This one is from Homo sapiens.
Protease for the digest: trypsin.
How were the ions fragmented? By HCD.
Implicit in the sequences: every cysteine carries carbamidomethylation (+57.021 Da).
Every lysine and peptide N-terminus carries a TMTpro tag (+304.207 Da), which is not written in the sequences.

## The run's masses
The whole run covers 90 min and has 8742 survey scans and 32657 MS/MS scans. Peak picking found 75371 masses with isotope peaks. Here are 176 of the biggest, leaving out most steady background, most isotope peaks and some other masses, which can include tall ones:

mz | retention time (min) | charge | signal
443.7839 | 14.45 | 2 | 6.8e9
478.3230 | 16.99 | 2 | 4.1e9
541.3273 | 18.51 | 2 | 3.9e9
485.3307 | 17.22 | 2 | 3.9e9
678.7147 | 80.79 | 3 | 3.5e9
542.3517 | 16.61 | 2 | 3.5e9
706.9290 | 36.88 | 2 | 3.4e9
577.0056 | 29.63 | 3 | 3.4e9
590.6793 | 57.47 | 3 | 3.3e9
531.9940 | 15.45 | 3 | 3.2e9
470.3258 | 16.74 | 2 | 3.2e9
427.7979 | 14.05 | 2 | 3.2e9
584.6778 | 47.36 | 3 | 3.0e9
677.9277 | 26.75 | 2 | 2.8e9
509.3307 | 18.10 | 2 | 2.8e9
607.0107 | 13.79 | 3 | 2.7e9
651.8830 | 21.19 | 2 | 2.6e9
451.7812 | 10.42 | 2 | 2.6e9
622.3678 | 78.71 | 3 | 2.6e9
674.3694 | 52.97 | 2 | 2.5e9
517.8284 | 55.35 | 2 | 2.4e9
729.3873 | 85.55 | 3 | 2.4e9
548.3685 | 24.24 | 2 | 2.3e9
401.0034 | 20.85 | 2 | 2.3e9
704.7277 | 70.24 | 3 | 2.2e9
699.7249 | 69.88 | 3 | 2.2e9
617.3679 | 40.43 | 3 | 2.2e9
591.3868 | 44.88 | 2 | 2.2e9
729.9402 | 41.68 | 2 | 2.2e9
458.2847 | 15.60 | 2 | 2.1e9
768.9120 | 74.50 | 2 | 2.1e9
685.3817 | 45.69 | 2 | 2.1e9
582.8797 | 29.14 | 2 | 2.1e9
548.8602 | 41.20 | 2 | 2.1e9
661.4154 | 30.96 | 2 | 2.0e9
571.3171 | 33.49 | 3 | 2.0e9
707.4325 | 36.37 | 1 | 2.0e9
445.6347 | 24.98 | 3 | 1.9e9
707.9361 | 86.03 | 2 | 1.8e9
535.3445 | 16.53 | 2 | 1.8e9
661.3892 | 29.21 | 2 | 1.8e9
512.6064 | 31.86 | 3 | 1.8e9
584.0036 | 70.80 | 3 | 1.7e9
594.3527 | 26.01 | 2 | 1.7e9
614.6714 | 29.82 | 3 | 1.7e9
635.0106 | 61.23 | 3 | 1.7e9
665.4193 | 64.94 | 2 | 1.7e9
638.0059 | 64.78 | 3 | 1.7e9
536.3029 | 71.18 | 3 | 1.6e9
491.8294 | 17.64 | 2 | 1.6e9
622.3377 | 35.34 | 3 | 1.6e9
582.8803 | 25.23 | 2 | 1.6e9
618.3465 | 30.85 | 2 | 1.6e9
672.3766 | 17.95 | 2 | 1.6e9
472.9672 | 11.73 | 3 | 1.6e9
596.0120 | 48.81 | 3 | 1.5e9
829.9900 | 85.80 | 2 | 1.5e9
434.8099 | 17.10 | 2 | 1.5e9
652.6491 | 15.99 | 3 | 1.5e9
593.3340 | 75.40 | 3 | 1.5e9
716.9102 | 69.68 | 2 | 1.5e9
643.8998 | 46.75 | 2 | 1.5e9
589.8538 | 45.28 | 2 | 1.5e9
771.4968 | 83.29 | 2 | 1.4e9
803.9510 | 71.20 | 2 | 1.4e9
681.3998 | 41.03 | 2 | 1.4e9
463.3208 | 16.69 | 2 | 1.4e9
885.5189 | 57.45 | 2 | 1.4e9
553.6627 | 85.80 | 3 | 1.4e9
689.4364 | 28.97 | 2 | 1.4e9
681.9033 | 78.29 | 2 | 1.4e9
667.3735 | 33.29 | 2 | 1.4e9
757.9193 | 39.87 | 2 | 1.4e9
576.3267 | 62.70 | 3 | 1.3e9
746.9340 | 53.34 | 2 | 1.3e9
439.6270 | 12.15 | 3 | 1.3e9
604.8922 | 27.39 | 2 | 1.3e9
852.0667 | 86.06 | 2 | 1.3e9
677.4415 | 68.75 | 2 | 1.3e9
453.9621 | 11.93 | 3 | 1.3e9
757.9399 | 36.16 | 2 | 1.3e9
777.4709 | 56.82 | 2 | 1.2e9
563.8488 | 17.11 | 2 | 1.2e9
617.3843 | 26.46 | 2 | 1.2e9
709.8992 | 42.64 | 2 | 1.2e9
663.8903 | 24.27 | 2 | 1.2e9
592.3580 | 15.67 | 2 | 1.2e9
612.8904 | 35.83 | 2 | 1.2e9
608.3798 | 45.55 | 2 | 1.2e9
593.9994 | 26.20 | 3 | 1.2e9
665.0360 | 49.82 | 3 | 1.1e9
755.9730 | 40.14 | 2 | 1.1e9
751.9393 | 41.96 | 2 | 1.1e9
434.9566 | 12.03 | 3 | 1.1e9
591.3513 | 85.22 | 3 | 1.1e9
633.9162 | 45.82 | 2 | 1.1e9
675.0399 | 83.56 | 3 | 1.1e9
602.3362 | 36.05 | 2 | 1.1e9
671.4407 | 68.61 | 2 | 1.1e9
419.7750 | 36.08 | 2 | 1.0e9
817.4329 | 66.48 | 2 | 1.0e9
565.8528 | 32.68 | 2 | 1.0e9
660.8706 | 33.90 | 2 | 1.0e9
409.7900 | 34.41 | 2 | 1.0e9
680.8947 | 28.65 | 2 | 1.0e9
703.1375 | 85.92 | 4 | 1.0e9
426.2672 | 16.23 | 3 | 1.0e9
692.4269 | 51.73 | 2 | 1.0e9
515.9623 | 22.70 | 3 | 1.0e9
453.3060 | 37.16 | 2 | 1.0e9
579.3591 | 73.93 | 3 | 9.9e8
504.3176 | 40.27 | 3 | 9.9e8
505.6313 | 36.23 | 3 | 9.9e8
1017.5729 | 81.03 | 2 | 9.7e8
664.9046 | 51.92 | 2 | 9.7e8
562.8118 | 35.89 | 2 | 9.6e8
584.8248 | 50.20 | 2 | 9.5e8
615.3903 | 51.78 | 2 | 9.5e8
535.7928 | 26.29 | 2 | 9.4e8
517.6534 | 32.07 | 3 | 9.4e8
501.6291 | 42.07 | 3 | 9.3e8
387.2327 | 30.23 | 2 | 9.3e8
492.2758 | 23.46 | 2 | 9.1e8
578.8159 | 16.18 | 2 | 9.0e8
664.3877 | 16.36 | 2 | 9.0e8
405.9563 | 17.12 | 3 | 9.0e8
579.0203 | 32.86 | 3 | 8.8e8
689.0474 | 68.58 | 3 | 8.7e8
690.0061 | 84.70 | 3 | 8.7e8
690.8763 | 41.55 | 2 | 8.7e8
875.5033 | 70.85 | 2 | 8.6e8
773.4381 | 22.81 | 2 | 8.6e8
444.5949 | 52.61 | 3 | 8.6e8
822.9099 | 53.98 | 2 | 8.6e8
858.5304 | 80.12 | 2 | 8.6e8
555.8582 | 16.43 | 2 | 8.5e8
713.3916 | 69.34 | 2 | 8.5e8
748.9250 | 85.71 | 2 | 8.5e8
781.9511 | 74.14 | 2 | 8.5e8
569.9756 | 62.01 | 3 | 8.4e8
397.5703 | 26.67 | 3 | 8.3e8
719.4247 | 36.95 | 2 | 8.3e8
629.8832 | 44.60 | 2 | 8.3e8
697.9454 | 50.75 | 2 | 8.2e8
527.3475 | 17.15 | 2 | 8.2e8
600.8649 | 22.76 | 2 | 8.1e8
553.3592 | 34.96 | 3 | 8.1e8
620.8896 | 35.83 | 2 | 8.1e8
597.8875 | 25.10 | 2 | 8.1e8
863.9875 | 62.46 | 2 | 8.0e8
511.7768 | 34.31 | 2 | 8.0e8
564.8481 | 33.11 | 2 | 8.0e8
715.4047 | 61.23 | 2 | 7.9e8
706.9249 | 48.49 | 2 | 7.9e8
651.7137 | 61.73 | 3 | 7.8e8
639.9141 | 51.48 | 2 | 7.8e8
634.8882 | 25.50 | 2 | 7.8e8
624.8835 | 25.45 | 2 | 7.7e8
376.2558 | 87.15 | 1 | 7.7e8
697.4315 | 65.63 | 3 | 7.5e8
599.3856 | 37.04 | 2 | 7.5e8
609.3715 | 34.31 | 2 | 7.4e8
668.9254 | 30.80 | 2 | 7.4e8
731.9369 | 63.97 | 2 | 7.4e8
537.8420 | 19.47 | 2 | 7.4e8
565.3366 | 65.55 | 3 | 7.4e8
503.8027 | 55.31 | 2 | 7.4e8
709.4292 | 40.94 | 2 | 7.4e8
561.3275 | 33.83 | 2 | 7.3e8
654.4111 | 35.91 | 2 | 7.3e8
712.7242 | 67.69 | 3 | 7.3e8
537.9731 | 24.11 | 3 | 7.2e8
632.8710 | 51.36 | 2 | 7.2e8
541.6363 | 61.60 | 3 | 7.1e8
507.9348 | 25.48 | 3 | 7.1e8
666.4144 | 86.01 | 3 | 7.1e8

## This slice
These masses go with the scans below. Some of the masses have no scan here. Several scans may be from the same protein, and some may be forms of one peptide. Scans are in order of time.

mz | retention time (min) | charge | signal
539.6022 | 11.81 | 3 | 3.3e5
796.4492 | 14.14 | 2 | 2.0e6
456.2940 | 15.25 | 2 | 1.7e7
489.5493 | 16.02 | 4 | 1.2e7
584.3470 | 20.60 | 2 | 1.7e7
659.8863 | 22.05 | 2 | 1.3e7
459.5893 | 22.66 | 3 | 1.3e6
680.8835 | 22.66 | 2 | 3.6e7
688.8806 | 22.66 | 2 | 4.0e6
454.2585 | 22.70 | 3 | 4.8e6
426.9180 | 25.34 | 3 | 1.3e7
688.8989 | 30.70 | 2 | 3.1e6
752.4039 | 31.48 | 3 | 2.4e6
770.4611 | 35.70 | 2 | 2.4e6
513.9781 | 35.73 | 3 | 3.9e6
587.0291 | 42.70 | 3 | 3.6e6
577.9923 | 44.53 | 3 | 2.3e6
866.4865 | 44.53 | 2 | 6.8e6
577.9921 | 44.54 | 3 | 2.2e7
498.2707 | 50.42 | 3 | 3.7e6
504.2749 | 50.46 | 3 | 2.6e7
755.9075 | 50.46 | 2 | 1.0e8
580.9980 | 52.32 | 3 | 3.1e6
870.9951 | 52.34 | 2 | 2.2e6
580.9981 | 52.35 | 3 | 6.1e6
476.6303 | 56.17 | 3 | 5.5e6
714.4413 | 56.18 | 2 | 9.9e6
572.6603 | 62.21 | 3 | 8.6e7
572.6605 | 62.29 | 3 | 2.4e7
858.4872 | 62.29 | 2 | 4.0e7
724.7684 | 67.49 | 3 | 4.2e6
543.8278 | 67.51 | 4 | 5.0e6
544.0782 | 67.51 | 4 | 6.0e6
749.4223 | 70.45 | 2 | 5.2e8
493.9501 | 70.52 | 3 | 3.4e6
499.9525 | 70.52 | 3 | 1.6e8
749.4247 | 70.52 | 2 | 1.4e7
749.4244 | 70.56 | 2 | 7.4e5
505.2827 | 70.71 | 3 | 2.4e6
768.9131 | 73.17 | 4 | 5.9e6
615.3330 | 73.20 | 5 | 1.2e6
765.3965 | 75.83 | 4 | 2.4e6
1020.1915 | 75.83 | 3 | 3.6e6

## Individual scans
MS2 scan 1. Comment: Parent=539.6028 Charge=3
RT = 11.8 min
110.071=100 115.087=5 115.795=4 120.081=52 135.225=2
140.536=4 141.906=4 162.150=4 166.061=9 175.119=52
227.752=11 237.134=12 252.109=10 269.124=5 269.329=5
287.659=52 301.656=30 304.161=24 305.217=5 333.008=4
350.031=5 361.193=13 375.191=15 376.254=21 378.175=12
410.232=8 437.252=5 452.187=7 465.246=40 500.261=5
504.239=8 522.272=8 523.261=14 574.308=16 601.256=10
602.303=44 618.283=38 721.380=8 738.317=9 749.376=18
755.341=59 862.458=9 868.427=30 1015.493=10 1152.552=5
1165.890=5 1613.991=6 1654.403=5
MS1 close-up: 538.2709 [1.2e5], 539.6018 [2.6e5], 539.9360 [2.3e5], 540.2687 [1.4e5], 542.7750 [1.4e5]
Likeliest peptide: CHFIHNAEER (confident, 99%)
Source protein: mRNA decay activator protein ZFP36L1 (ZFP36L1, Q07352)
What each peak is: imm(H) at 110.07; y6 at 755.34; y1 at 175.12; imm(F) at 120.08; b2 at 602.30; b1 at 465.25; y5 at 618.28; b2(2+) at 301.66; y7 at 868.43; y2 at 304.16; b3 at 749.38; a2 at 574.31; b3(2+) at 375.19; y6(2+) at 378.18; y8 at 1015.49; y5-NH3 at 601.26; internal HN at 252.11; y6-NH3 at 738.32; b4 at 862.46; y4 at 504.24; a3 at 721.38; internal HNAE at 452.19; b5(2+) at 500.26; cleaved tag at 305.22; y9 at 1152.55; a1 at 437.25

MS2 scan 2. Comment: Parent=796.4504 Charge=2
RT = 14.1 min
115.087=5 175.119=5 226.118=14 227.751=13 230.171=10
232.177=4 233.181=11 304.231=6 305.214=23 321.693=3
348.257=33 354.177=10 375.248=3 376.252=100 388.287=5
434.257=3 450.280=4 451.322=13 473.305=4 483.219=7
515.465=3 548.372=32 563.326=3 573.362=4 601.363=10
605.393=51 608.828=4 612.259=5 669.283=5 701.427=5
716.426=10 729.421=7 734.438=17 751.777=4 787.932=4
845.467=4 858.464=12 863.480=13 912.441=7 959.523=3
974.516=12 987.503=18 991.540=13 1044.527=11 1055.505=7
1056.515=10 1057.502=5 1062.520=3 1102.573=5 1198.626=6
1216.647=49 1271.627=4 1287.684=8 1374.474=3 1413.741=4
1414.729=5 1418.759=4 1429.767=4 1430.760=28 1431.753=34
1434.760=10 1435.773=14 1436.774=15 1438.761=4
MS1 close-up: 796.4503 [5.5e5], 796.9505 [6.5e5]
Likeliest peptide: APQQEEGPK (confident, 99%)
Source protein: General transcription factor IIF subunit 1 (GTF2F1, P35269)
What each peak is: b1 at 376.25; y3 at 605.39; y8 at 1216.65; a1 at 348.26; y2 at 548.37; cleaved tag at 305.21; b6 at 987.50; y4 at 734.44; internal PQ at 226.12; y6 at 991.54; y1 at 451.32; y5 at 863.48; b5 at 858.46; y6-NH3 at 974.52; b7 at 1044.53; y4-H2O at 716.43; b3 at 601.36; internal PQQ at 354.18; internal PQQE at 483.22; b4 at 729.42; internal PQQEE at 612.26; a4 at 701.43; y7-NH3 at 1102.57; internal PQQEEG at 669.28; y5-H2O at 845.47; p-NH3(2+) at 787.93; b2 at 473.31; a3 at 573.36; y8(2+) at 608.83

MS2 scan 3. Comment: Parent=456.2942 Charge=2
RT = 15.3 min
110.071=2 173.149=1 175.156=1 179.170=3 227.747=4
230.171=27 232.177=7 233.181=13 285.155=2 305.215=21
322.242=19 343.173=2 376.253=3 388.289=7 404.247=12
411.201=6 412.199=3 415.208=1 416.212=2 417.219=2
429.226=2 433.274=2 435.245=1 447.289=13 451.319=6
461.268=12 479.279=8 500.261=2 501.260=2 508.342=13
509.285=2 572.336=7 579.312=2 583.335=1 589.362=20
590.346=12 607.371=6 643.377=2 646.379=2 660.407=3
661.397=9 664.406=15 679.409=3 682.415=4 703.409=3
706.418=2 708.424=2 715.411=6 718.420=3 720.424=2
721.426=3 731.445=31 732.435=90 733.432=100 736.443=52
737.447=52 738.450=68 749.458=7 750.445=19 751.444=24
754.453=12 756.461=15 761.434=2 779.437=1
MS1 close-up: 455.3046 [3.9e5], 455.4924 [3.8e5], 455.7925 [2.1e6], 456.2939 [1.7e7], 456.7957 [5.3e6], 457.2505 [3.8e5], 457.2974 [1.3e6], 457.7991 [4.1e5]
Likeliest peptide: no reliable match

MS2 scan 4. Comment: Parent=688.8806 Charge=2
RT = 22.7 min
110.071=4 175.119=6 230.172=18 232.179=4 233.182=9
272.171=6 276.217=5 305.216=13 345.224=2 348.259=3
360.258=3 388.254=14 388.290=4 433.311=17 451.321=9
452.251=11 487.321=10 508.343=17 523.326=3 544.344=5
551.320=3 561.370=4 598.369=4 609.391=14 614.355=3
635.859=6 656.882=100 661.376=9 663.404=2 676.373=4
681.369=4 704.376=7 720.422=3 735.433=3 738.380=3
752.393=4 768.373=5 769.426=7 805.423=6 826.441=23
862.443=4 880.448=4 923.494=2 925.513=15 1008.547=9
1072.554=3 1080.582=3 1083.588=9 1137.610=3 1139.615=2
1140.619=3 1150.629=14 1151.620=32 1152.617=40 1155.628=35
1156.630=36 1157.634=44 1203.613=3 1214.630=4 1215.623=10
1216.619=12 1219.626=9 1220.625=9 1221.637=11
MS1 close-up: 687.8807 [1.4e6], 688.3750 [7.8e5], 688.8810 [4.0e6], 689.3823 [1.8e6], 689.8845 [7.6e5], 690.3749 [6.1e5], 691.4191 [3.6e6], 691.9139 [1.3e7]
Likeliest peptide: M[+15.9949]VGCTGK (confident, 99%)
Source protein: Protein-L-isoaspartate(D-aspartate) O-methyltransferase (PCMT1, P22061)
What each peak is: p-CH4SO(2+) at 656.88; y5 at 826.44; y1-H2O at 433.31; y2 at 508.34; y6 at 925.51; y3 at 609.39; cleaved tag at 305.22; b1 at 452.25; b2-CH4SO at 487.32; y1 at 451.32; b4-CH4SO at 704.38; y4 at 769.43; b5-CH4SO at 805.42; b3-CH4SO at 544.34; b4 at 768.37; y4-NH3 at 752.39; b6-CH4SO at 862.44; b2 at 551.32; a2 at 523.33

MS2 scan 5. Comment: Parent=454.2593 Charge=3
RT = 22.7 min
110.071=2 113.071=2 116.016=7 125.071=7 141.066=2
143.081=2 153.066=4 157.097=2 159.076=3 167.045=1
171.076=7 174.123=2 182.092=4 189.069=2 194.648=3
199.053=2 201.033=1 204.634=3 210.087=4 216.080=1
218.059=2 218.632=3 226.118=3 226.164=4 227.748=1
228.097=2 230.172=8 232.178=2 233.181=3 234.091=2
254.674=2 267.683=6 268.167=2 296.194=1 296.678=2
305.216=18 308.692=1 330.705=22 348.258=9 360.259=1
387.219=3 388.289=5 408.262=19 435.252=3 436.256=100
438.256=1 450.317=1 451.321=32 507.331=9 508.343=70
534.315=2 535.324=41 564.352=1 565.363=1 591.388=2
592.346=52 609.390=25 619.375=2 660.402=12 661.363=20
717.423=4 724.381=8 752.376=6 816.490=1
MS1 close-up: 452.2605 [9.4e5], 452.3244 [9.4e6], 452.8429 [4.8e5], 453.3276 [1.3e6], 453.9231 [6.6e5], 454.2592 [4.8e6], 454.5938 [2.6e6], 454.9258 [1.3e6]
Relative to scan 4, this peptide measures about 15.99 Da lighter. The peaks in common include that scan's y1, y2 and y3. Shifted by that mass: that scan's b1 to 436.26, b2 to 535.32, b4 to 752.38.
Likeliest peptide: MVGCTGK (confident, 99%)
Source protein: Protein-L-isoaspartate(D-aspartate) O-methyltransferase (PCMT1, P22061)
What each peak is: b1 at 436.26; y2 at 508.34; b3 at 592.35; b2 at 535.32; y1 at 451.32; y3 at 609.39; a1 at 408.26; cleaved tag at 305.22; a2 at 507.33; a4 at 724.38; b4 at 752.38; y1(2+) at 226.16; internal TG at 159.08; y2(2+) at 254.67; internal GC at 218.06; internal TG-H2O at 141.07; internal VG at 157.10; a3 at 564.35; y3-H2O(2+) at 296.19

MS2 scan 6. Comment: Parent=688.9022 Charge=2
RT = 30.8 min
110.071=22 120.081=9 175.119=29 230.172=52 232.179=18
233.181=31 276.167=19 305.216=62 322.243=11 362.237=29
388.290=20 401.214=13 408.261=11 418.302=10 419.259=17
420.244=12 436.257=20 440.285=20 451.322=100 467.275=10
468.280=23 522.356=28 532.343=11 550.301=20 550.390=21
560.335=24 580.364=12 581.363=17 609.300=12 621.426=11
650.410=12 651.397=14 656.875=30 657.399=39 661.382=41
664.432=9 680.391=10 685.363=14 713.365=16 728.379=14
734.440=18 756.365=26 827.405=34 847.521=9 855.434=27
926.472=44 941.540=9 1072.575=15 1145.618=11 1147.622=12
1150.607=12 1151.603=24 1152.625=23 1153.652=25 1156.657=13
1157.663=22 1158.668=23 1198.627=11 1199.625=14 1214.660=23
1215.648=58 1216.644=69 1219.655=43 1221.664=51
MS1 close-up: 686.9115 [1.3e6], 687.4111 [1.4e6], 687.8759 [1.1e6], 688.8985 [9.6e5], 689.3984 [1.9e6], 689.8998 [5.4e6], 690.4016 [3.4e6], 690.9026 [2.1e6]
Likeliest peptide: GCSFVAK (probable, 90%)
Source protein: Transcription factor IIIA (GTF3A, Q92664)
What each peak is: y1 at 451.32; cleaved tag at 305.22; b6 at 926.47; b1 at 362.24; y2 at 522.36; b5 at 855.43; b4 at 756.37; y5-H2O(2+) at 419.26; b3 at 609.30; y3 at 621.43; p-NH3(2+) at 680.39; imm(F) at 120.08

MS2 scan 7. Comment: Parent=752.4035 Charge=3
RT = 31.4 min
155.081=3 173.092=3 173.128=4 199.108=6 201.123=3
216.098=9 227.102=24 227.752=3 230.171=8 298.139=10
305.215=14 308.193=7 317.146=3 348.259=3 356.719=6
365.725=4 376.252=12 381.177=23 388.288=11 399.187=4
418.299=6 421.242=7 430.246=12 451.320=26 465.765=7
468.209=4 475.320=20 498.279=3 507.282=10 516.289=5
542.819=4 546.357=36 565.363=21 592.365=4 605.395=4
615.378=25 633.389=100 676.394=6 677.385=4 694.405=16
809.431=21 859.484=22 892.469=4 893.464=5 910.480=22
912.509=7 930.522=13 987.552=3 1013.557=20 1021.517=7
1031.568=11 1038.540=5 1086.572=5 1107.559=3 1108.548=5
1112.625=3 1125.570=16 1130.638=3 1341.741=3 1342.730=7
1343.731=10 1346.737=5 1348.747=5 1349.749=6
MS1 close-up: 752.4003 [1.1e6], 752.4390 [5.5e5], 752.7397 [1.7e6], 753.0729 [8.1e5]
Likeliest peptide: AVASPEATVSQTDENK (confident, 99%)
Source protein: WASH complex subunit 2A (WASHC2A, Q641Q2) (or a close relative)
What each peak is: b4 at 633.39; b3 at 546.36; y1 at 451.32; b4-H2O at 615.38; internal PE at 227.10; y5 at 910.48; b6 at 859.48; y2 at 565.36; y4 at 809.43; b8-H2O at 1013.56; b2 at 475.32; y7 at 1125.57; y3 at 694.41; cleaved tag at 305.22; b7 at 930.52; b1 at 376.25; b8 at 1031.57; internal PEA at 298.14; internal SQ at 216.10; y6-NH3 at 1021.52; b7-H2O at 912.51; y3-H2O at 676.39; internal PE-CO at 199.11; y7-NH3 at 1108.55; y6 at 1038.54; internal TV-CO at 173.13; a4 at 605.40; internal PEAT at 399.19; y5-H2O at 892.47; y3-NH3 at 677.39; y7-H2O at 1107.56; internal AT-H2O at 155.08; b9-H2O at 1112.63; internal SQT at 317.15; internal AT at 173.09; a1 at 348.26; internal TV at 201.12; b9 at 1130.64

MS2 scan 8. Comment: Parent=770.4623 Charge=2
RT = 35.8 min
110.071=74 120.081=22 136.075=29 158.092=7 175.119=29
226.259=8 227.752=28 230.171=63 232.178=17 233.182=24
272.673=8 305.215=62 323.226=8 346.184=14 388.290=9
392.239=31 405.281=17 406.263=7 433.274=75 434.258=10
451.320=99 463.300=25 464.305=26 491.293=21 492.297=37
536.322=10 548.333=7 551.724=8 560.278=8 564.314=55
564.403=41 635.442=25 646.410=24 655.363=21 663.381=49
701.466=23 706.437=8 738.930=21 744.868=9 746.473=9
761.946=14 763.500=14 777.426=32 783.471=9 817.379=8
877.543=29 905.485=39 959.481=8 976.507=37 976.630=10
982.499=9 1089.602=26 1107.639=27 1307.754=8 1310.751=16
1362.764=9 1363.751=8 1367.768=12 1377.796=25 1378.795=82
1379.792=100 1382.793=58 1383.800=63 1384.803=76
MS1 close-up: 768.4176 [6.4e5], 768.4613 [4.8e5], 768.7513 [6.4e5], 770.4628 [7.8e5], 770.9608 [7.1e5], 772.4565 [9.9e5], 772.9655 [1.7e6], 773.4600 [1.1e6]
Likeliest peptide: QLCAQALK (confident, 98%)
Source protein: Mitochondrial enolase superfamily member 1 (ENOSF1, Q7L5Y1)
What each peak is: y1 at 451.32; b1 at 433.27; cleaved tag at 305.22; y2 at 564.40; b5 at 905.49; b4 at 777.43; b7 at 1089.60; y3 at 635.44; a1 at 405.28; p-NH3(2+) at 761.95; y4 at 763.50; y4-NH3 at 746.47

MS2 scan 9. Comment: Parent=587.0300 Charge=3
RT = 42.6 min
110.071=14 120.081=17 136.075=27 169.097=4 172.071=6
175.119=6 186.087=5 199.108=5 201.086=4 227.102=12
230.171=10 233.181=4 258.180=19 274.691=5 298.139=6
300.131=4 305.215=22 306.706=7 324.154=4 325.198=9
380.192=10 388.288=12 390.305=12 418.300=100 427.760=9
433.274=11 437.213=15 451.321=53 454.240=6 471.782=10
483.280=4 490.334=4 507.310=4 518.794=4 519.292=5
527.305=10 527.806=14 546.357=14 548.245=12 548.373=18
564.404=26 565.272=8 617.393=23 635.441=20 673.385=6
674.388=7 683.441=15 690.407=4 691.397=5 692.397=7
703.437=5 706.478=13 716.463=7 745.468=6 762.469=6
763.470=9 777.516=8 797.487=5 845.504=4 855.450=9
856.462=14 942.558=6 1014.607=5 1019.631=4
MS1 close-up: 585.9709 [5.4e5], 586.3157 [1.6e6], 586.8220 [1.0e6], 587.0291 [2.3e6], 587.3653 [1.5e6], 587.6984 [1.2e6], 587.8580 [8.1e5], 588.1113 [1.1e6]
Likeliest peptide: IPPANGQAAAIK (confident, 99%)
Source protein: 3'-5' RNA helicase YTHDC2 (YTHDC2, Q9H6S0)
What each peak is: b1 at 418.30; y1 at 451.32; y2 at 564.40; cleaved tag at 305.22; y3 at 635.44; b4 at 683.44; internal PPANG at 437.21; y4 at 706.48; a1 at 390.31; internal PPAN at 380.19; internal PPANGQ at 565.27; y5 at 777.52; b5 at 797.49; internal NGQ at 300.13

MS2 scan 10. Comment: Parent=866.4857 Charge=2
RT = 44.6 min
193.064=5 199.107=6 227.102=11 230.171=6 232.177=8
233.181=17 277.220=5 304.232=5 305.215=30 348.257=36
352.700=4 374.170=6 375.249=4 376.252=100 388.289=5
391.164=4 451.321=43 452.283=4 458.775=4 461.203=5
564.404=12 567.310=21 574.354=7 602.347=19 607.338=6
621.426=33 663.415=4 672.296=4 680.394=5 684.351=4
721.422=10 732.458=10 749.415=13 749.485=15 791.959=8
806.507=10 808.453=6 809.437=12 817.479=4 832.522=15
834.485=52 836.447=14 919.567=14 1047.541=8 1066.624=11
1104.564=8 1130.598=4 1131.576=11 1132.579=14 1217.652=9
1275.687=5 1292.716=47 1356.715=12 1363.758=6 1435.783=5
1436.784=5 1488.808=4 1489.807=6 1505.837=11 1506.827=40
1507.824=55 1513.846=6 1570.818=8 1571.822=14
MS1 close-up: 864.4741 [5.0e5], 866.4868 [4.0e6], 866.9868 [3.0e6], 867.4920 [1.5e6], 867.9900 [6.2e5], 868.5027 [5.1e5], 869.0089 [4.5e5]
Likeliest peptide: APEFSM[+15.9949]QGLK (confident, 99%)
Source protein: Epithelial cell adhesion molecule (EPCAM, P16422)
What each peak is: b1 at 376.25; p-CH4SO(2+) at 834.49; y9-CH4SO at 1292.72; y1 at 451.32; a1 at 348.26; y3 at 621.43; cleaved tag at 305.22; b3 at 602.35; y5-CH4SO at 832.52; y4 at 749.49; b5 at 836.45; b4 at 749.42; y9 at 1356.72; y2 at 564.40; y7-CH4SO at 1066.62; y4-NH3 at 732.46; a4 at 721.42; b9-CH4SO at 1217.65; b7-CH4SO at 1047.54; b8-CH4SO at 1104.56; a3 at 574.35; internal PEF at 374.17; a5 at 808.45; internal PEFS at 461.20

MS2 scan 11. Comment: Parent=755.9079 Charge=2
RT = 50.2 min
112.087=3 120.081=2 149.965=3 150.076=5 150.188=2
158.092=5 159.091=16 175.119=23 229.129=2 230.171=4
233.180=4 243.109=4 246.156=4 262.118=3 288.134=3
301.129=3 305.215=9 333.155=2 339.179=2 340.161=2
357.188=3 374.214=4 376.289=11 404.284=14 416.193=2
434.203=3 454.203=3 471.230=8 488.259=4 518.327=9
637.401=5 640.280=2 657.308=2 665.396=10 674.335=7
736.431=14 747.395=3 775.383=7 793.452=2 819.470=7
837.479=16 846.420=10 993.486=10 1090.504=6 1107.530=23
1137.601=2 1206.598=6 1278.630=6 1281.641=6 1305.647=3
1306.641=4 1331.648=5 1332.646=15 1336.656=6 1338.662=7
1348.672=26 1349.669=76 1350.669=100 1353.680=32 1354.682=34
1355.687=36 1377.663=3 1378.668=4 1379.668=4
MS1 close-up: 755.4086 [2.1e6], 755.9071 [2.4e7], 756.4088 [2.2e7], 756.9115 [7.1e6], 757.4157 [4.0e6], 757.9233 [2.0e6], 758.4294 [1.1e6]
Likeliest peptide: VNFATWNQAR (confident, 99%)
Source protein: General transcription factor IIF subunit 1 (GTF2F1, P35269)
What each peak is: y1 at 175.12; y9 at 1107.53; b5 at 837.48; imm(W) at 159.09; b1 at 404.28; b4 at 736.43; a1 at 376.29; y7 at 846.42; b3 at 665.40; y8 at 993.49; b2 at 518.33; cleaved tag at 305.22; y4-NH3 at 471.23; y6 at 775.38; y5 at 674.34; b5-H2O at 819.47; y9-NH3 at 1090.50; y1-NH3 at 158.09; a3 at 637.40; y2 at 246.16; y4 at 488.26; y3 at 374.21; y3-NH3 at 357.19; imm(R-NH3) at 112.09; p-NH3(2+) at 747.40; internal NFAT at 434.20; b7 at 1137.60; internal NFA at 333.16; y5-NH3 at 657.31; imm(F) at 120.08; y2-NH3 at 229.13

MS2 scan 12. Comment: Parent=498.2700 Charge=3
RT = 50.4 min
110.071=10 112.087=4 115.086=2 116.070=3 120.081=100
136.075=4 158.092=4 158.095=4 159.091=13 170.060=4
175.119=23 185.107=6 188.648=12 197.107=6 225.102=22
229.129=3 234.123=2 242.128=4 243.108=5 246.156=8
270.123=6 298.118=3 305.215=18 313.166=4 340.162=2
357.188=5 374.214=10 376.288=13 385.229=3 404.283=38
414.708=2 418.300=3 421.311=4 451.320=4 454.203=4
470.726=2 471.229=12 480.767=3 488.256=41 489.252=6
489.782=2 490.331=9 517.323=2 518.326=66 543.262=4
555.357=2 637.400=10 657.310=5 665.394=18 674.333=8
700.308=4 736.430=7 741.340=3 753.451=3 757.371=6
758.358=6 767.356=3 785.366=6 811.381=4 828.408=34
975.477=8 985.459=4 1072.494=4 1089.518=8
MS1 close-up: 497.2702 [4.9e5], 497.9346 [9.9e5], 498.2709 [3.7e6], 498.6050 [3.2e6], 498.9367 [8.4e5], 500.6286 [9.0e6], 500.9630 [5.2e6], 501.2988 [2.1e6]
Relative to scan 11, this peptide measures about 18.01 Da lighter. The peaks in common include that scan's b2, b3, b4, y1, y2, y3, y4 and y5. Moved by the same mass: that scan's y6 to 757.37, y7 to 828.41, y8 to 975.48, y9 to 1089.52.
Likeliest peptide: VNFAT[-18.0106]WNQAR (probable, 90%)
Source protein: General transcription factor IIF subunit 1 (GTF2F1, P35269)
What each peak is: imm(F) at 120.08; b2 at 518.33; y4 at 488.26; b1 at 404.28; y7 at 828.41; y1 at 175.12; cleaved tag at 305.22; b3 at 665.39; a1 at 376.29; imm(W) at 159.09; y4-NH3 at 471.23; y3 at 374.21; a3 at 637.40; a2 at 490.33; y2 at 246.16; y5 at 674.33; y9 at 1089.52; y8 at 975.48; b4 at 736.43; internal T[-18.0106]W at 270.12; y6 at 757.37; internal NQ at 243.11; y3-NH3 at 357.19; y5-NH3 at 657.31; y7-NH3 at 811.38; y1-NH3 at 158.09; internal T[-18.0106]W-CO at 242.13; imm(R-NH3) at 112.09; y9-NH3 at 1072.49; y2-NH3 at 229.13; y7(2+) at 414.71

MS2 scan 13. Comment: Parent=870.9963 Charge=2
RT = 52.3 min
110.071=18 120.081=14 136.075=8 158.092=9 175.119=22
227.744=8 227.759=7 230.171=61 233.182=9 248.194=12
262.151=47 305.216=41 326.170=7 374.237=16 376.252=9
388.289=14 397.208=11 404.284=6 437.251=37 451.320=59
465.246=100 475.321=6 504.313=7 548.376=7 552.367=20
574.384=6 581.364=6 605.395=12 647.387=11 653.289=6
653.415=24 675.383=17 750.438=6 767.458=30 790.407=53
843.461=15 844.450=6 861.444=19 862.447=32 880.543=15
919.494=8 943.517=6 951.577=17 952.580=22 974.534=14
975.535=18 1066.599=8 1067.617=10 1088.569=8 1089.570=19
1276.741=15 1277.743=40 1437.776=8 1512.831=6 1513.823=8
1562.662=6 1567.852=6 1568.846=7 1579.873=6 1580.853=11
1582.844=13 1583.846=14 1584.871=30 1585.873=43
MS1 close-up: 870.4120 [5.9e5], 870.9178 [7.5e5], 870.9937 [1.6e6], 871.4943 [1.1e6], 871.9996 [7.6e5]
Likeliest peptide: CPLDALNTTK (confident, 99%)
Source protein: 5'-AMP-activated protein kinase catalytic subunit alpha-2 (PRKAA2, P54646)
What each peak is: b1 at 465.25; y1 at 451.32; b4 at 790.41; cleaved tag at 305.22; a1 at 437.25; y4 at 767.46; y3 at 653.42; y2 at 552.37; b5 at 861.44; b3 at 675.38; y6 at 951.58; y9 at 1276.74; y5 at 880.54; b6 at 974.53; internal PLDA at 397.21; a3 at 647.39; y7 at 1066.60; b7 at 1088.57; internal PLD at 326.17; y4-NH3 at 750.44

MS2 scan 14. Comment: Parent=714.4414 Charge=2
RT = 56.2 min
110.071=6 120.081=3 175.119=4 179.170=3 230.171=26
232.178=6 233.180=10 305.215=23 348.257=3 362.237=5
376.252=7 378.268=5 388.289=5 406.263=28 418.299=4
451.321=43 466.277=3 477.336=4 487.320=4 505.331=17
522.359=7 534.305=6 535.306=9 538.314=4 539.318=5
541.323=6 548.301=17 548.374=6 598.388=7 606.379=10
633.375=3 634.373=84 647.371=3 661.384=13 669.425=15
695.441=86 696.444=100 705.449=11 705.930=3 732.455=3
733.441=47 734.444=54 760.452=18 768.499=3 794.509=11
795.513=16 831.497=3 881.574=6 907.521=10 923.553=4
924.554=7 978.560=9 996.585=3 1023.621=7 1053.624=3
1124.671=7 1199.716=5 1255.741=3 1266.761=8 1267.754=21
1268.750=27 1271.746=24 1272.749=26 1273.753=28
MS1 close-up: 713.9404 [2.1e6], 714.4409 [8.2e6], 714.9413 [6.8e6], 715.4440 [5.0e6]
Likeliest peptide: TVEVPFK (confident, 99%)
Source protein: GMP reductase 2 (GMPR2, Q9P2T1)
What each peak is: y3 at 695.44; b3 at 634.37; b4 at 733.44; y1 at 451.32; b1 at 406.26; cleaved tag at 305.22; b2 at 505.33; y4 at 794.51; a4 at 705.45; a3 at 606.38; y2 at 598.39; a1 at 378.27; a2 at 477.34; b2-H2O at 487.32; y5 at 923.55; imm(F) at 120.08; p-NH3(2+) at 705.93

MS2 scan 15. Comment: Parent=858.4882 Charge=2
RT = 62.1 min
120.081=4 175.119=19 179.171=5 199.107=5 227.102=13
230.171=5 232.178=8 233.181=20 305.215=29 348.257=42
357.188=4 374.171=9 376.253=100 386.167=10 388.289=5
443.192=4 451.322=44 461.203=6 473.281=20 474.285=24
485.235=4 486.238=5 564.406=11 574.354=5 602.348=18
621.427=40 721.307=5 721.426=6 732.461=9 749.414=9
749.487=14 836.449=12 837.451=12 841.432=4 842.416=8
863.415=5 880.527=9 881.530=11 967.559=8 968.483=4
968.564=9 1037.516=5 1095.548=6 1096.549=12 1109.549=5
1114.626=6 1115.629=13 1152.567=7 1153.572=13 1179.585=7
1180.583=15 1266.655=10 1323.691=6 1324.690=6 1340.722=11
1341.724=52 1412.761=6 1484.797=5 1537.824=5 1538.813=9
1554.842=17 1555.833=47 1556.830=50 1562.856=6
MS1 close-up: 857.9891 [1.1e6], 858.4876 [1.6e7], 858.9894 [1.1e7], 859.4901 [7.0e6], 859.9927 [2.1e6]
Relative to scan 10, this peptide measures about 15.99 Da lighter. Recurring here: scan 10's b1, b3, b4, b5, y1, y2, y3 and y4. Shifted by that mass: scan 10's y9 to 1340.72.
Likeliest peptide: APEFSMQGLK (confident, 99%)
Source protein: Epithelial cell adhesion molecule (EPCAM, P16422)
What each peak is: b1 at 376.25; y1 at 451.32; a1 at 348.26; y3 at 621.43; cleaved tag at 305.22; b3 at 602.35; y4 at 749.49; b5 13C at 837.45; b5 at 836.45; y2 at 564.41; y9 at 1340.72; b4 at 749.41; y4-NH3 at 732.46; internal PEF at 374.17; y6 13C at 968.56; y5 at 880.53; y6 at 967.56; b8 at 1152.57; y7 at 1114.63; y9-NH3 13C at 1324.69; internal PEFS at 461.20; b7 at 1095.55; a4 at 721.43; y9-NH3 at 1323.69; a3 at 574.35; imm(F) at 120.08

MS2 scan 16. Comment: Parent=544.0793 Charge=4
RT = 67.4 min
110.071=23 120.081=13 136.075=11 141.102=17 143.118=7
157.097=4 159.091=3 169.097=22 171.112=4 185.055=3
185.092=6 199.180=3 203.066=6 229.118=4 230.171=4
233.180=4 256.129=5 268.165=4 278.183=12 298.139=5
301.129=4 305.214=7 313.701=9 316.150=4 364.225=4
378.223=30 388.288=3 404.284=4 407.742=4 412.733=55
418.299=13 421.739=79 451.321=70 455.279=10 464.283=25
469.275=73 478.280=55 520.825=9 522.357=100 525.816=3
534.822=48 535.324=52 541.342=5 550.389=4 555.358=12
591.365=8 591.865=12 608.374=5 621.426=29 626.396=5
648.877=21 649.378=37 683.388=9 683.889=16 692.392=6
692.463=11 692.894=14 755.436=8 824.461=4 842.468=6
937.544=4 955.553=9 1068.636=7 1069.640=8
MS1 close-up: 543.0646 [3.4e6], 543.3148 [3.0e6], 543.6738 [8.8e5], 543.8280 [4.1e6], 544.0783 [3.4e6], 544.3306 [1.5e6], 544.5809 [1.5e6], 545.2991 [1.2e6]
Likeliest peptide: IHAESLLLDSPAVAK via the M+1 peak (confident, 99%)
Source protein: Oxysterol-binding protein-related protein 3 (OSBPL3, Q9H4L5)
What each peak is: y2 at 522.36; b5(2+) at 421.74; b6-H2O(2+) at 469.28; y1 at 451.32; b6(2+) at 478.28; b5-H2O(2+) at 412.73; b7(2+) 13C at 535.32; b7(2+) at 534.82; b9(2+) 13C at 649.38; b4(2+) at 378.22; y3 at 621.43; imm(H) at 110.07; internal PA at 169.10; b9(2+) at 648.88; internal PA-CO at 141.10; b10-H2O(2+) 13C at 683.89; b10(2+) 13C at 692.89; b1 at 418.30; b8(2+) 13C at 591.87; b2(2+) at 278.18; b2 at 555.36; y4 at 692.46; b6 at 955.55; b3(2+) at 313.70; b10-H2O(2+) at 683.39; b8(2+) at 591.37; b7 13C at 1069.64; b4 at 755.44; b7 at 1068.64; internal AV-CO at 143.12; cleaved tag at 305.21; internal SP at 185.09; b5 at 842.47; b10(2+) at 692.39; internal DS at 203.07; b3 at 626.40; internal LDS-H2O at 298.14; internal SPA at 256.13; b5-H2O at 824.46; internal LD at 229.12; internal PAV at 268.17; internal AV at 171.11; internal LDS at 316.15; b6-H2O at 937.54; internal SP-CO at 157.10; internal DS-H2O at 185.06; b7-H2O(2+) at 525.82

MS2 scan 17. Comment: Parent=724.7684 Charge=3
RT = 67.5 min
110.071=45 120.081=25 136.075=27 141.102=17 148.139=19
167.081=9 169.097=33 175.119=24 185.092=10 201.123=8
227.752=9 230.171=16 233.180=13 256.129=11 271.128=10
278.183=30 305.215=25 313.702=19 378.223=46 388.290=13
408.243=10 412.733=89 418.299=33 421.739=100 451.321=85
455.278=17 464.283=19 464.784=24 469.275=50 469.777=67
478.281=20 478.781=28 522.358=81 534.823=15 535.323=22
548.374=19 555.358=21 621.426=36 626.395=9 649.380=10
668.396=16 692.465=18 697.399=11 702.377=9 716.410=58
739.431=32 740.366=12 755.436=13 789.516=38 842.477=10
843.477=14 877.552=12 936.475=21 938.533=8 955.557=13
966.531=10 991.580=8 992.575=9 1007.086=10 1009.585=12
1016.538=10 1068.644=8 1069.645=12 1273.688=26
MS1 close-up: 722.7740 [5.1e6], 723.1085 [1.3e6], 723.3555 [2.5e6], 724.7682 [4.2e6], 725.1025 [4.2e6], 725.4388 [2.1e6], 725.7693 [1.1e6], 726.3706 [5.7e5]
Likeliest peptide: IHAESLLLDSPAVAK (confident, 99%)
Source protein: Oxysterol-binding protein-related protein 3 (OSBPL3, Q9H4L5)
What each peak is: b5(2+) at 421.74; b5-H2O(2+) at 412.73; y1 at 451.32; y2 at 522.36; b6-H2O(2+) at 469.28; b4(2+) at 378.22; imm(H) at 110.07; y5 at 789.52; y3 at 621.43; internal PA at 169.10; b1 at 418.30; b2(2+) at 278.18; cleaved tag at 305.22; b2 at 555.36; b6(2+) at 478.28; b3(2+) at 313.70; y4 at 692.47; internal PA-CO at 141.10; b7(2+) at 534.82; b4 at 755.44; b6 at 955.56; internal SPA at 256.13; internal SP at 185.09; b5 at 842.48; b3 at 626.40; y7 13C at 992.58; internal SP-H2O at 167.08; b7 at 1068.64; y7 at 991.58; internal SL at 201.12

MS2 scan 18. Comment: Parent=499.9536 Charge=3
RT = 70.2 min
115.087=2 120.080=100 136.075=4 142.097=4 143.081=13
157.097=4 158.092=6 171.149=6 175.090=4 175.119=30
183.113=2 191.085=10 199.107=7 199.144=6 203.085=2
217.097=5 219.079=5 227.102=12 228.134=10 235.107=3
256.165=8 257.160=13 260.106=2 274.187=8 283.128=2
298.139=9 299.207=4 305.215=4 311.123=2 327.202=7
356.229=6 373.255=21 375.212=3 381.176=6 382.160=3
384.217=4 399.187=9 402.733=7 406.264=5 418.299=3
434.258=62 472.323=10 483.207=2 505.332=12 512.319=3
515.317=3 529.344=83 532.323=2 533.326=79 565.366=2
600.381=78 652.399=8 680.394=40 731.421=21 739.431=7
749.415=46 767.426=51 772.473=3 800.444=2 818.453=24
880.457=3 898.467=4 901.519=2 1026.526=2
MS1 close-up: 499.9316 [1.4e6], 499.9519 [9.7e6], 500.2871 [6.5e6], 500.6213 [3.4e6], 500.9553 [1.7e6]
Likeliest peptide: EVFSMAGVVVR (confident, 99%)
Source protein: Heterogeneous nuclear ribonucleoprotein M (HNRNPM, P52272)
What each peak is: imm(F) at 120.08; y5 at 529.34; b2 at 533.33; y6 at 600.38; b1 at 434.26; b4 at 767.43; b4-H2O at 749.42; b3 at 680.39; y1 at 175.12; y8 at 818.45; y7 at 731.42; y3 at 373.26; y2-NH3 at 257.16; a2 at 505.33; internal AGV at 228.13; y4 at 472.32; internal SM-CO at 191.09; y2 at 274.19; a3 at 652.40; internal GVV at 256.17; a4 at 739.43; internal AGVV at 327.20; internal VV at 199.14; internal VV-CO at 171.15; y3-NH3 at 356.23; y1-NH3 at 158.09; internal FS-H2O at 217.10; a1 at 406.26; internal SM at 219.08; internal MA-CO at 175.09; cleaved tag at 305.22; b5 at 898.47; internal GV at 157.10; b2-H2O at 515.32; b5-H2O at 880.46; internal FS at 235.11; y5-NH3 at 512.32; internal MA at 203.09; internal MAG at 260.11; y8-H2O at 800.44; b7 at 1026.53

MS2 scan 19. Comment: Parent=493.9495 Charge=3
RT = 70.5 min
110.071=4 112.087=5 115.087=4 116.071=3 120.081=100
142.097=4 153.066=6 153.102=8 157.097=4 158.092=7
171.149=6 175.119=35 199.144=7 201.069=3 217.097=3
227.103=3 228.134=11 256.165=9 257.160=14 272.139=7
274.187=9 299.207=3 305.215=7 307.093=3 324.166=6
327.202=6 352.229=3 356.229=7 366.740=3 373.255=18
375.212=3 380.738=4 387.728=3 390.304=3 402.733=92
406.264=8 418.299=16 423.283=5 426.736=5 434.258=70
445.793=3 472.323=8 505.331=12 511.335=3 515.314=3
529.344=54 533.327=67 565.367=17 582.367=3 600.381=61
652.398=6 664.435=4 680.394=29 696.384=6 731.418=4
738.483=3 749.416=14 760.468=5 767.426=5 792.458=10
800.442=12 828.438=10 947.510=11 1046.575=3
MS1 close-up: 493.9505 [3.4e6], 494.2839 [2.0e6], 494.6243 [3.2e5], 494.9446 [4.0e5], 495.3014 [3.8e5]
Compared with scan 18, this peptide measures about 18.01 Da lighter. The peaks in common include that scan's b3, y1, y2, y3, y4, y5, y6 and y7. Moved by the same mass: that scan's b4 to 749.42, y8 to 800.44.
Likeliest peptide: EVFS[-18.0106]MAGVVVR (probable, 85%)
Source protein: Heterogeneous nuclear ribonucleoprotein M (HNRNPM, P52272)
What each peak is: imm(F) at 120.08; b1 at 434.26; b2 at 533.33; y6 at 600.38; y5 at 529.34; y1 at 175.12; b3 at 680.39; y3 at 373.26; y2-NH3 at 257.16; b4 at 749.42; a2 at 505.33; y8 at 800.44; y9 at 947.51; internal AGV at 228.13; internal GVV at 256.17; y2 at 274.19; y4 at 472.32; a1 at 406.26; internal VV at 199.14; y3-NH3 at 356.23; cleaved tag at 305.22; y1-NH3 at 158.09; internal VV-CO at 171.15; internal AGVV at 327.20; a3 at 652.40; imm(R-NH3) at 112.09; y7 at 731.42; internal GV at 157.10; internal S[-18.0106]M at 201.07; y10 at 1046.58; b2-H2O at 515.31; internal FS[-18.0106] at 217.10

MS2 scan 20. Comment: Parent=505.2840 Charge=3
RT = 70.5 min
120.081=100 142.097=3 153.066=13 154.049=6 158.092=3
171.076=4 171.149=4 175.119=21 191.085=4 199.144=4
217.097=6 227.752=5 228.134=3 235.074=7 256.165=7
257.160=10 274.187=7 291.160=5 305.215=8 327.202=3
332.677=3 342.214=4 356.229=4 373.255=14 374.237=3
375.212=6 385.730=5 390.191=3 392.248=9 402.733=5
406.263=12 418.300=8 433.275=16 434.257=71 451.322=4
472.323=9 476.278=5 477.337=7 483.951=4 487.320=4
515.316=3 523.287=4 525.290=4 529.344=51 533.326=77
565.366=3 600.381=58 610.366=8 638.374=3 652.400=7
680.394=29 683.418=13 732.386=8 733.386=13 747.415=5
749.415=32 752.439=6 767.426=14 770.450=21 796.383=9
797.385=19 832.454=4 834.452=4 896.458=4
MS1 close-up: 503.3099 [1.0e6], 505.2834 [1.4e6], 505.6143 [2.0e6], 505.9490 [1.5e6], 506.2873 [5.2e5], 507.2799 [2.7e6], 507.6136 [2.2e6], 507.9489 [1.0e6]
Compared with scan 18, the neutral mass is about 15.99 Da heavier. Recurring here: that scan's b3, b4, y1, y2, y3, y4, y5 and y6. Moved by the same mass: scan 18's y7 to 747.42, y8 to 834.45.
Likeliest peptide: EVFSM[+15.9949]AGVVVR (confident, 99%)
Source protein: Heterogeneous nuclear ribonucleoprotein M (HNRNPM, P52272)
What each peak is: imm(F) at 120.08; b2 at 533.33; b1 at 434.26; y6 at 600.38; y5 at 529.34; b4-H2O at 749.42; b3 at 680.39; y1 at 175.12; y8-CH4SO at 770.45; y3 at 373.26; b4 at 767.43; y7-CH4SO at 683.42; a1 at 406.26; y2-NH3 at 257.16; y4 at 472.32; cleaved tag at 305.22; y2 at 274.19; internal GVV at 256.17; internal SM[+15.9949] at 235.07; a3 at 652.40; y7 at 747.42; p-CH4SO(3+) at 483.95; b5-H2O at 896.46; y3-NH3 at 356.23; internal VV-CO at 171.15; y8 at 834.45; internal VV at 199.14; internal AGVV at 327.20; internal AGV at 228.13; b2-H2O at 515.32; y1-NH3 at 158.09

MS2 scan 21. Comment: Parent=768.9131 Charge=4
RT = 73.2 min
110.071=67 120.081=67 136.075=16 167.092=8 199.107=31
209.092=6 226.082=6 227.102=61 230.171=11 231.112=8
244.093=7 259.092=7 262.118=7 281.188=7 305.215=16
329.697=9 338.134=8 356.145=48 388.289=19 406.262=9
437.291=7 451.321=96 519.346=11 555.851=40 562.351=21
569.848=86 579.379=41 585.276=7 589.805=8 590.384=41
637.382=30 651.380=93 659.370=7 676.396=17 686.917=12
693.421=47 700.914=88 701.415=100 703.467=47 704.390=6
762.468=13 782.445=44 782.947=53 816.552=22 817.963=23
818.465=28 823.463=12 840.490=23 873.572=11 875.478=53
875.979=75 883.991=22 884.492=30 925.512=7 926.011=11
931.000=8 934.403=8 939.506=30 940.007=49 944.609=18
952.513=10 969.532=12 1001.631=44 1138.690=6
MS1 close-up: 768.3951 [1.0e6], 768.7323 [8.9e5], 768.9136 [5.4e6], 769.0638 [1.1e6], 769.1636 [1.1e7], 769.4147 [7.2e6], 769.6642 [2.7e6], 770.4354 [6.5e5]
Likeliest peptide: TIAILGAGHYVYADQPEEFNQK (confident, 99%)
Source protein: 1-acylglycerol-3-phosphate O-acyltransferase ABHD5 (ABHD5, Q8WTS1)
What each peak is: b11(2+) 13C at 701.42; y1 at 451.32; b10(2+) at 651.38; b11(2+) at 700.91; b9(2+) at 569.85; b14(2+) 13C at 875.98; imm(F) at 120.08; imm(H) at 110.07; internal PE at 227.10; b14(2+) at 875.48; b12(2+) 13C at 782.95; b15(2+) 13C at 940.01; internal PEE at 356.15; y3 at 693.42; b4 at 703.47; b12(2+) at 782.45; b8 at 1001.63; b3 at 590.38; y2 at 579.38; internal PE-CO at 199.11; b15(2+) at 939.51; b13(2+) 13C at 818.47; y4 at 840.49; b13(2+) at 817.96; b5 at 816.55; y2-NH3 at 562.35; b7 at 944.61; y3-NH3 at 676.40; cleaved tag at 305.22; imm(Y) at 136.08; y4-NH3 at 823.46; y5 at 969.53; b2 at 519.35; b6 at 873.57; y5-NH3 at 952.51; b1 at 406.26; b15-NH3(2+) at 931.00; y7-NH3(2+) at 589.81; internal PEE-H2O at 338.13; internal DQ at 244.09; internal EE at 259.09; internal FN at 262.12; b9 at 1138.69; internal PE-H2O at 209.09

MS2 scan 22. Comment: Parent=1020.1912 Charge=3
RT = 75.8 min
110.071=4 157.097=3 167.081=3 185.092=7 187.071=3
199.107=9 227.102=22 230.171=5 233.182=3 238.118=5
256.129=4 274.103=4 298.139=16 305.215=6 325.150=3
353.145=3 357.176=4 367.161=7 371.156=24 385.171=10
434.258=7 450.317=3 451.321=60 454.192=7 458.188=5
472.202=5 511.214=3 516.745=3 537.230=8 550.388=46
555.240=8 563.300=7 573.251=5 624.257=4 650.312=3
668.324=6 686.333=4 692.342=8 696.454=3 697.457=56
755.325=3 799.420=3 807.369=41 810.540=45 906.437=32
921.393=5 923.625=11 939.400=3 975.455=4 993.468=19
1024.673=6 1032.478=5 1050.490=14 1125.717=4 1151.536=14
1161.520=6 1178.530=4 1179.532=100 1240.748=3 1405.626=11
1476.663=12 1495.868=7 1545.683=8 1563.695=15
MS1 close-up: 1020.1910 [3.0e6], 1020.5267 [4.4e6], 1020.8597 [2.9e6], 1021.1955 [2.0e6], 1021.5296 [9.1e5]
Likeliest peptide: EEEDVSGEPEASPSADTTILFVK (confident, 99%)
Source protein: Translocon-associated protein subunit alpha (SSR1, P43307)
What each peak is: b8 at 1179.53; y1 at 451.32; y3 at 697.46; y2 at 550.39; y4 at 810.54; b4 at 807.37; b5 at 906.44; internal SGEP at 371.16; internal EP at 227.10; b6 at 993.47; internal PEA at 298.14; b12 at 1563.70; a8 at 1151.54; b7 at 1050.49; b11 at 1476.66; b10 at 1405.63; y5 at 923.63; internal PEAS at 385.17; internal EP-CO at 199.11; b3 at 692.34; b12-H2O at 1545.68; b1 at 434.26; y11 at 1495.87; internal SP at 185.09; b2 at 563.30; b8-H2O at 1161.52; y6 at 1024.67; cleaved tag at 305.22; internal PSADT at 472.20; internal ASP-H2O at 238.12; internal PSADTT at 573.25; b7-H2O at 1032.48; b6-H2O at 975.46; internal SGE at 274.10; y7 at 1125.72; internal ASP at 256.13; internal SP-CO at 157.10; internal SP-H2O at 167.08; y8 at 1240.75; internal GE at 187.07

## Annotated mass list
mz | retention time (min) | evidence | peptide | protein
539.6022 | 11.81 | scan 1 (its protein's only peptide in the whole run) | CHFIHNAEER | ZFP36L1 (rests on one peptide)
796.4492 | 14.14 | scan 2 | APQQEEGPK | GTF2F1
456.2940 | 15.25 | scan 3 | unknown | -
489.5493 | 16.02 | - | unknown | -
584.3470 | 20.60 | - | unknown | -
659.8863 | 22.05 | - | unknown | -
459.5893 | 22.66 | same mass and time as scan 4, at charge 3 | M[+15.9949]VGCTGK | PCMT1
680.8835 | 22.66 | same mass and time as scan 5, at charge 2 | MVGCTGK | PCMT1
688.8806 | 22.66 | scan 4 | M[+15.9949]VGCTGK | PCMT1
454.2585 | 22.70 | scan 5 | MVGCTGK | PCMT1
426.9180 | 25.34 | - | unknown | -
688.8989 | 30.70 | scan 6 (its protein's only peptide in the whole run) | GCSFVAK | GTF3A (rests on one peptide)
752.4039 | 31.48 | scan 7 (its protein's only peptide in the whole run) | AVASPEATVSQTDENK | WASHC2A (or a close relative) (rests on one peptide)
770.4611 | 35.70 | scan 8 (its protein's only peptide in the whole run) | QLCAQALK | ENOSF1 (rests on one peptide)
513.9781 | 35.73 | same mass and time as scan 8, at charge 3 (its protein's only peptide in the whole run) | QLCAQALK | ENOSF1 (rests on one peptide)
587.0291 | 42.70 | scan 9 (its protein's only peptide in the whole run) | IPPANGQAAAIK | YTHDC2 (rests on one peptide)
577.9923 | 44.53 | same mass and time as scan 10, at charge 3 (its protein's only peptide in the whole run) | APEFSM[+15.9949]QGLK | EPCAM (rests on one peptide)
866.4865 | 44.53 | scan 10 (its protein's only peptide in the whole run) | APEFSM[+15.9949]QGLK | EPCAM (rests on one peptide)
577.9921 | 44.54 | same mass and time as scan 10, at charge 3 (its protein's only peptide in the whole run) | APEFSM[+15.9949]QGLK | EPCAM (rests on one peptide)
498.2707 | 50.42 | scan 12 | VNFAT[-18.0106]WNQAR | GTF2F1
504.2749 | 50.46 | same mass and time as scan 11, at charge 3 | VNFATWNQAR | GTF2F1
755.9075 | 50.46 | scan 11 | VNFATWNQAR | GTF2F1
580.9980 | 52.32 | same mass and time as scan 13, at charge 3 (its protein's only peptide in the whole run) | CPLDALNTTK | PRKAA2 (rests on one peptide)
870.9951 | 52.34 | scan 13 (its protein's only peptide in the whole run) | CPLDALNTTK | PRKAA2 (rests on one peptide)
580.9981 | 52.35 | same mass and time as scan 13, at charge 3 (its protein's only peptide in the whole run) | CPLDALNTTK | PRKAA2 (rests on one peptide)
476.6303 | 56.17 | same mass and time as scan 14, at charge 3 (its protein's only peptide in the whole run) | TVEVPFK | GMPR2 (rests on one peptide)
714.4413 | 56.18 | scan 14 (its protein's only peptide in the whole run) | TVEVPFK | GMPR2 (rests on one peptide)
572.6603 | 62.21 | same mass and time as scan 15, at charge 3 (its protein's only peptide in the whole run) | APEFSMQGLK | EPCAM (rests on one peptide)
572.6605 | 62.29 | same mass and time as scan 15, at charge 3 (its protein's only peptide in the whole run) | APEFSMQGLK | EPCAM (rests on one peptide)
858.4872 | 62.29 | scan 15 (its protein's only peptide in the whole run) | APEFSMQGLK | EPCAM (rests on one peptide)
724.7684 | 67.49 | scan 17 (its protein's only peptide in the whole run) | IHAESLLLDSPAVAK | OSBPL3 (rests on one peptide)
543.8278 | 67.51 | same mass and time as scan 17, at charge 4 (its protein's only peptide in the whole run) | IHAESLLLDSPAVAK | OSBPL3 (rests on one peptide)
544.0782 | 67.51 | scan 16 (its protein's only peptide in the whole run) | IHAESLLLDSPAVAK via the M+1 peak | OSBPL3 (rests on one peptide)
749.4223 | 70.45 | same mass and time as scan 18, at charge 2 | EVFSMAGVVVR | HNRNPM
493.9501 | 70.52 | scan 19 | EVFS[-18.0106]MAGVVVR | HNRNPM
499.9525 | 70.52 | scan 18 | EVFSMAGVVVR | HNRNPM
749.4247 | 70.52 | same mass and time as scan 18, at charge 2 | EVFSMAGVVVR | HNRNPM
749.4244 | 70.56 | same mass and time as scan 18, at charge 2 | EVFSMAGVVVR | HNRNPM
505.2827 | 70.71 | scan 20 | EVFSM[+15.9949]AGVVVR | HNRNPM
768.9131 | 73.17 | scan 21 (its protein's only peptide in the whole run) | TIAILGAGHYVYADQPEEFNQK | ABHD5 (rests on one peptide)
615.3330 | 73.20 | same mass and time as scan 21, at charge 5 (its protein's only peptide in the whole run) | TIAILGAGHYVYADQPEEFNQK | ABHD5 (rests on one peptide)
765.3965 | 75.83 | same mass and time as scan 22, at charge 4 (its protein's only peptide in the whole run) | EEEDVSGEPEASPSADTTILFVK | SSR1 (rests on one peptide)
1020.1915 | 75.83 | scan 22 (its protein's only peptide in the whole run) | EEEDVSGEPEASPSADTTILFVK | SSR1 (rests on one peptide)

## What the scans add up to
- Scans 2, 11 and 12: 2 peptides of General transcription factor IIF subunit 1 (GTF2F1, P35269). These scans cover residues 37-46 and 291-299 of its 517 residues.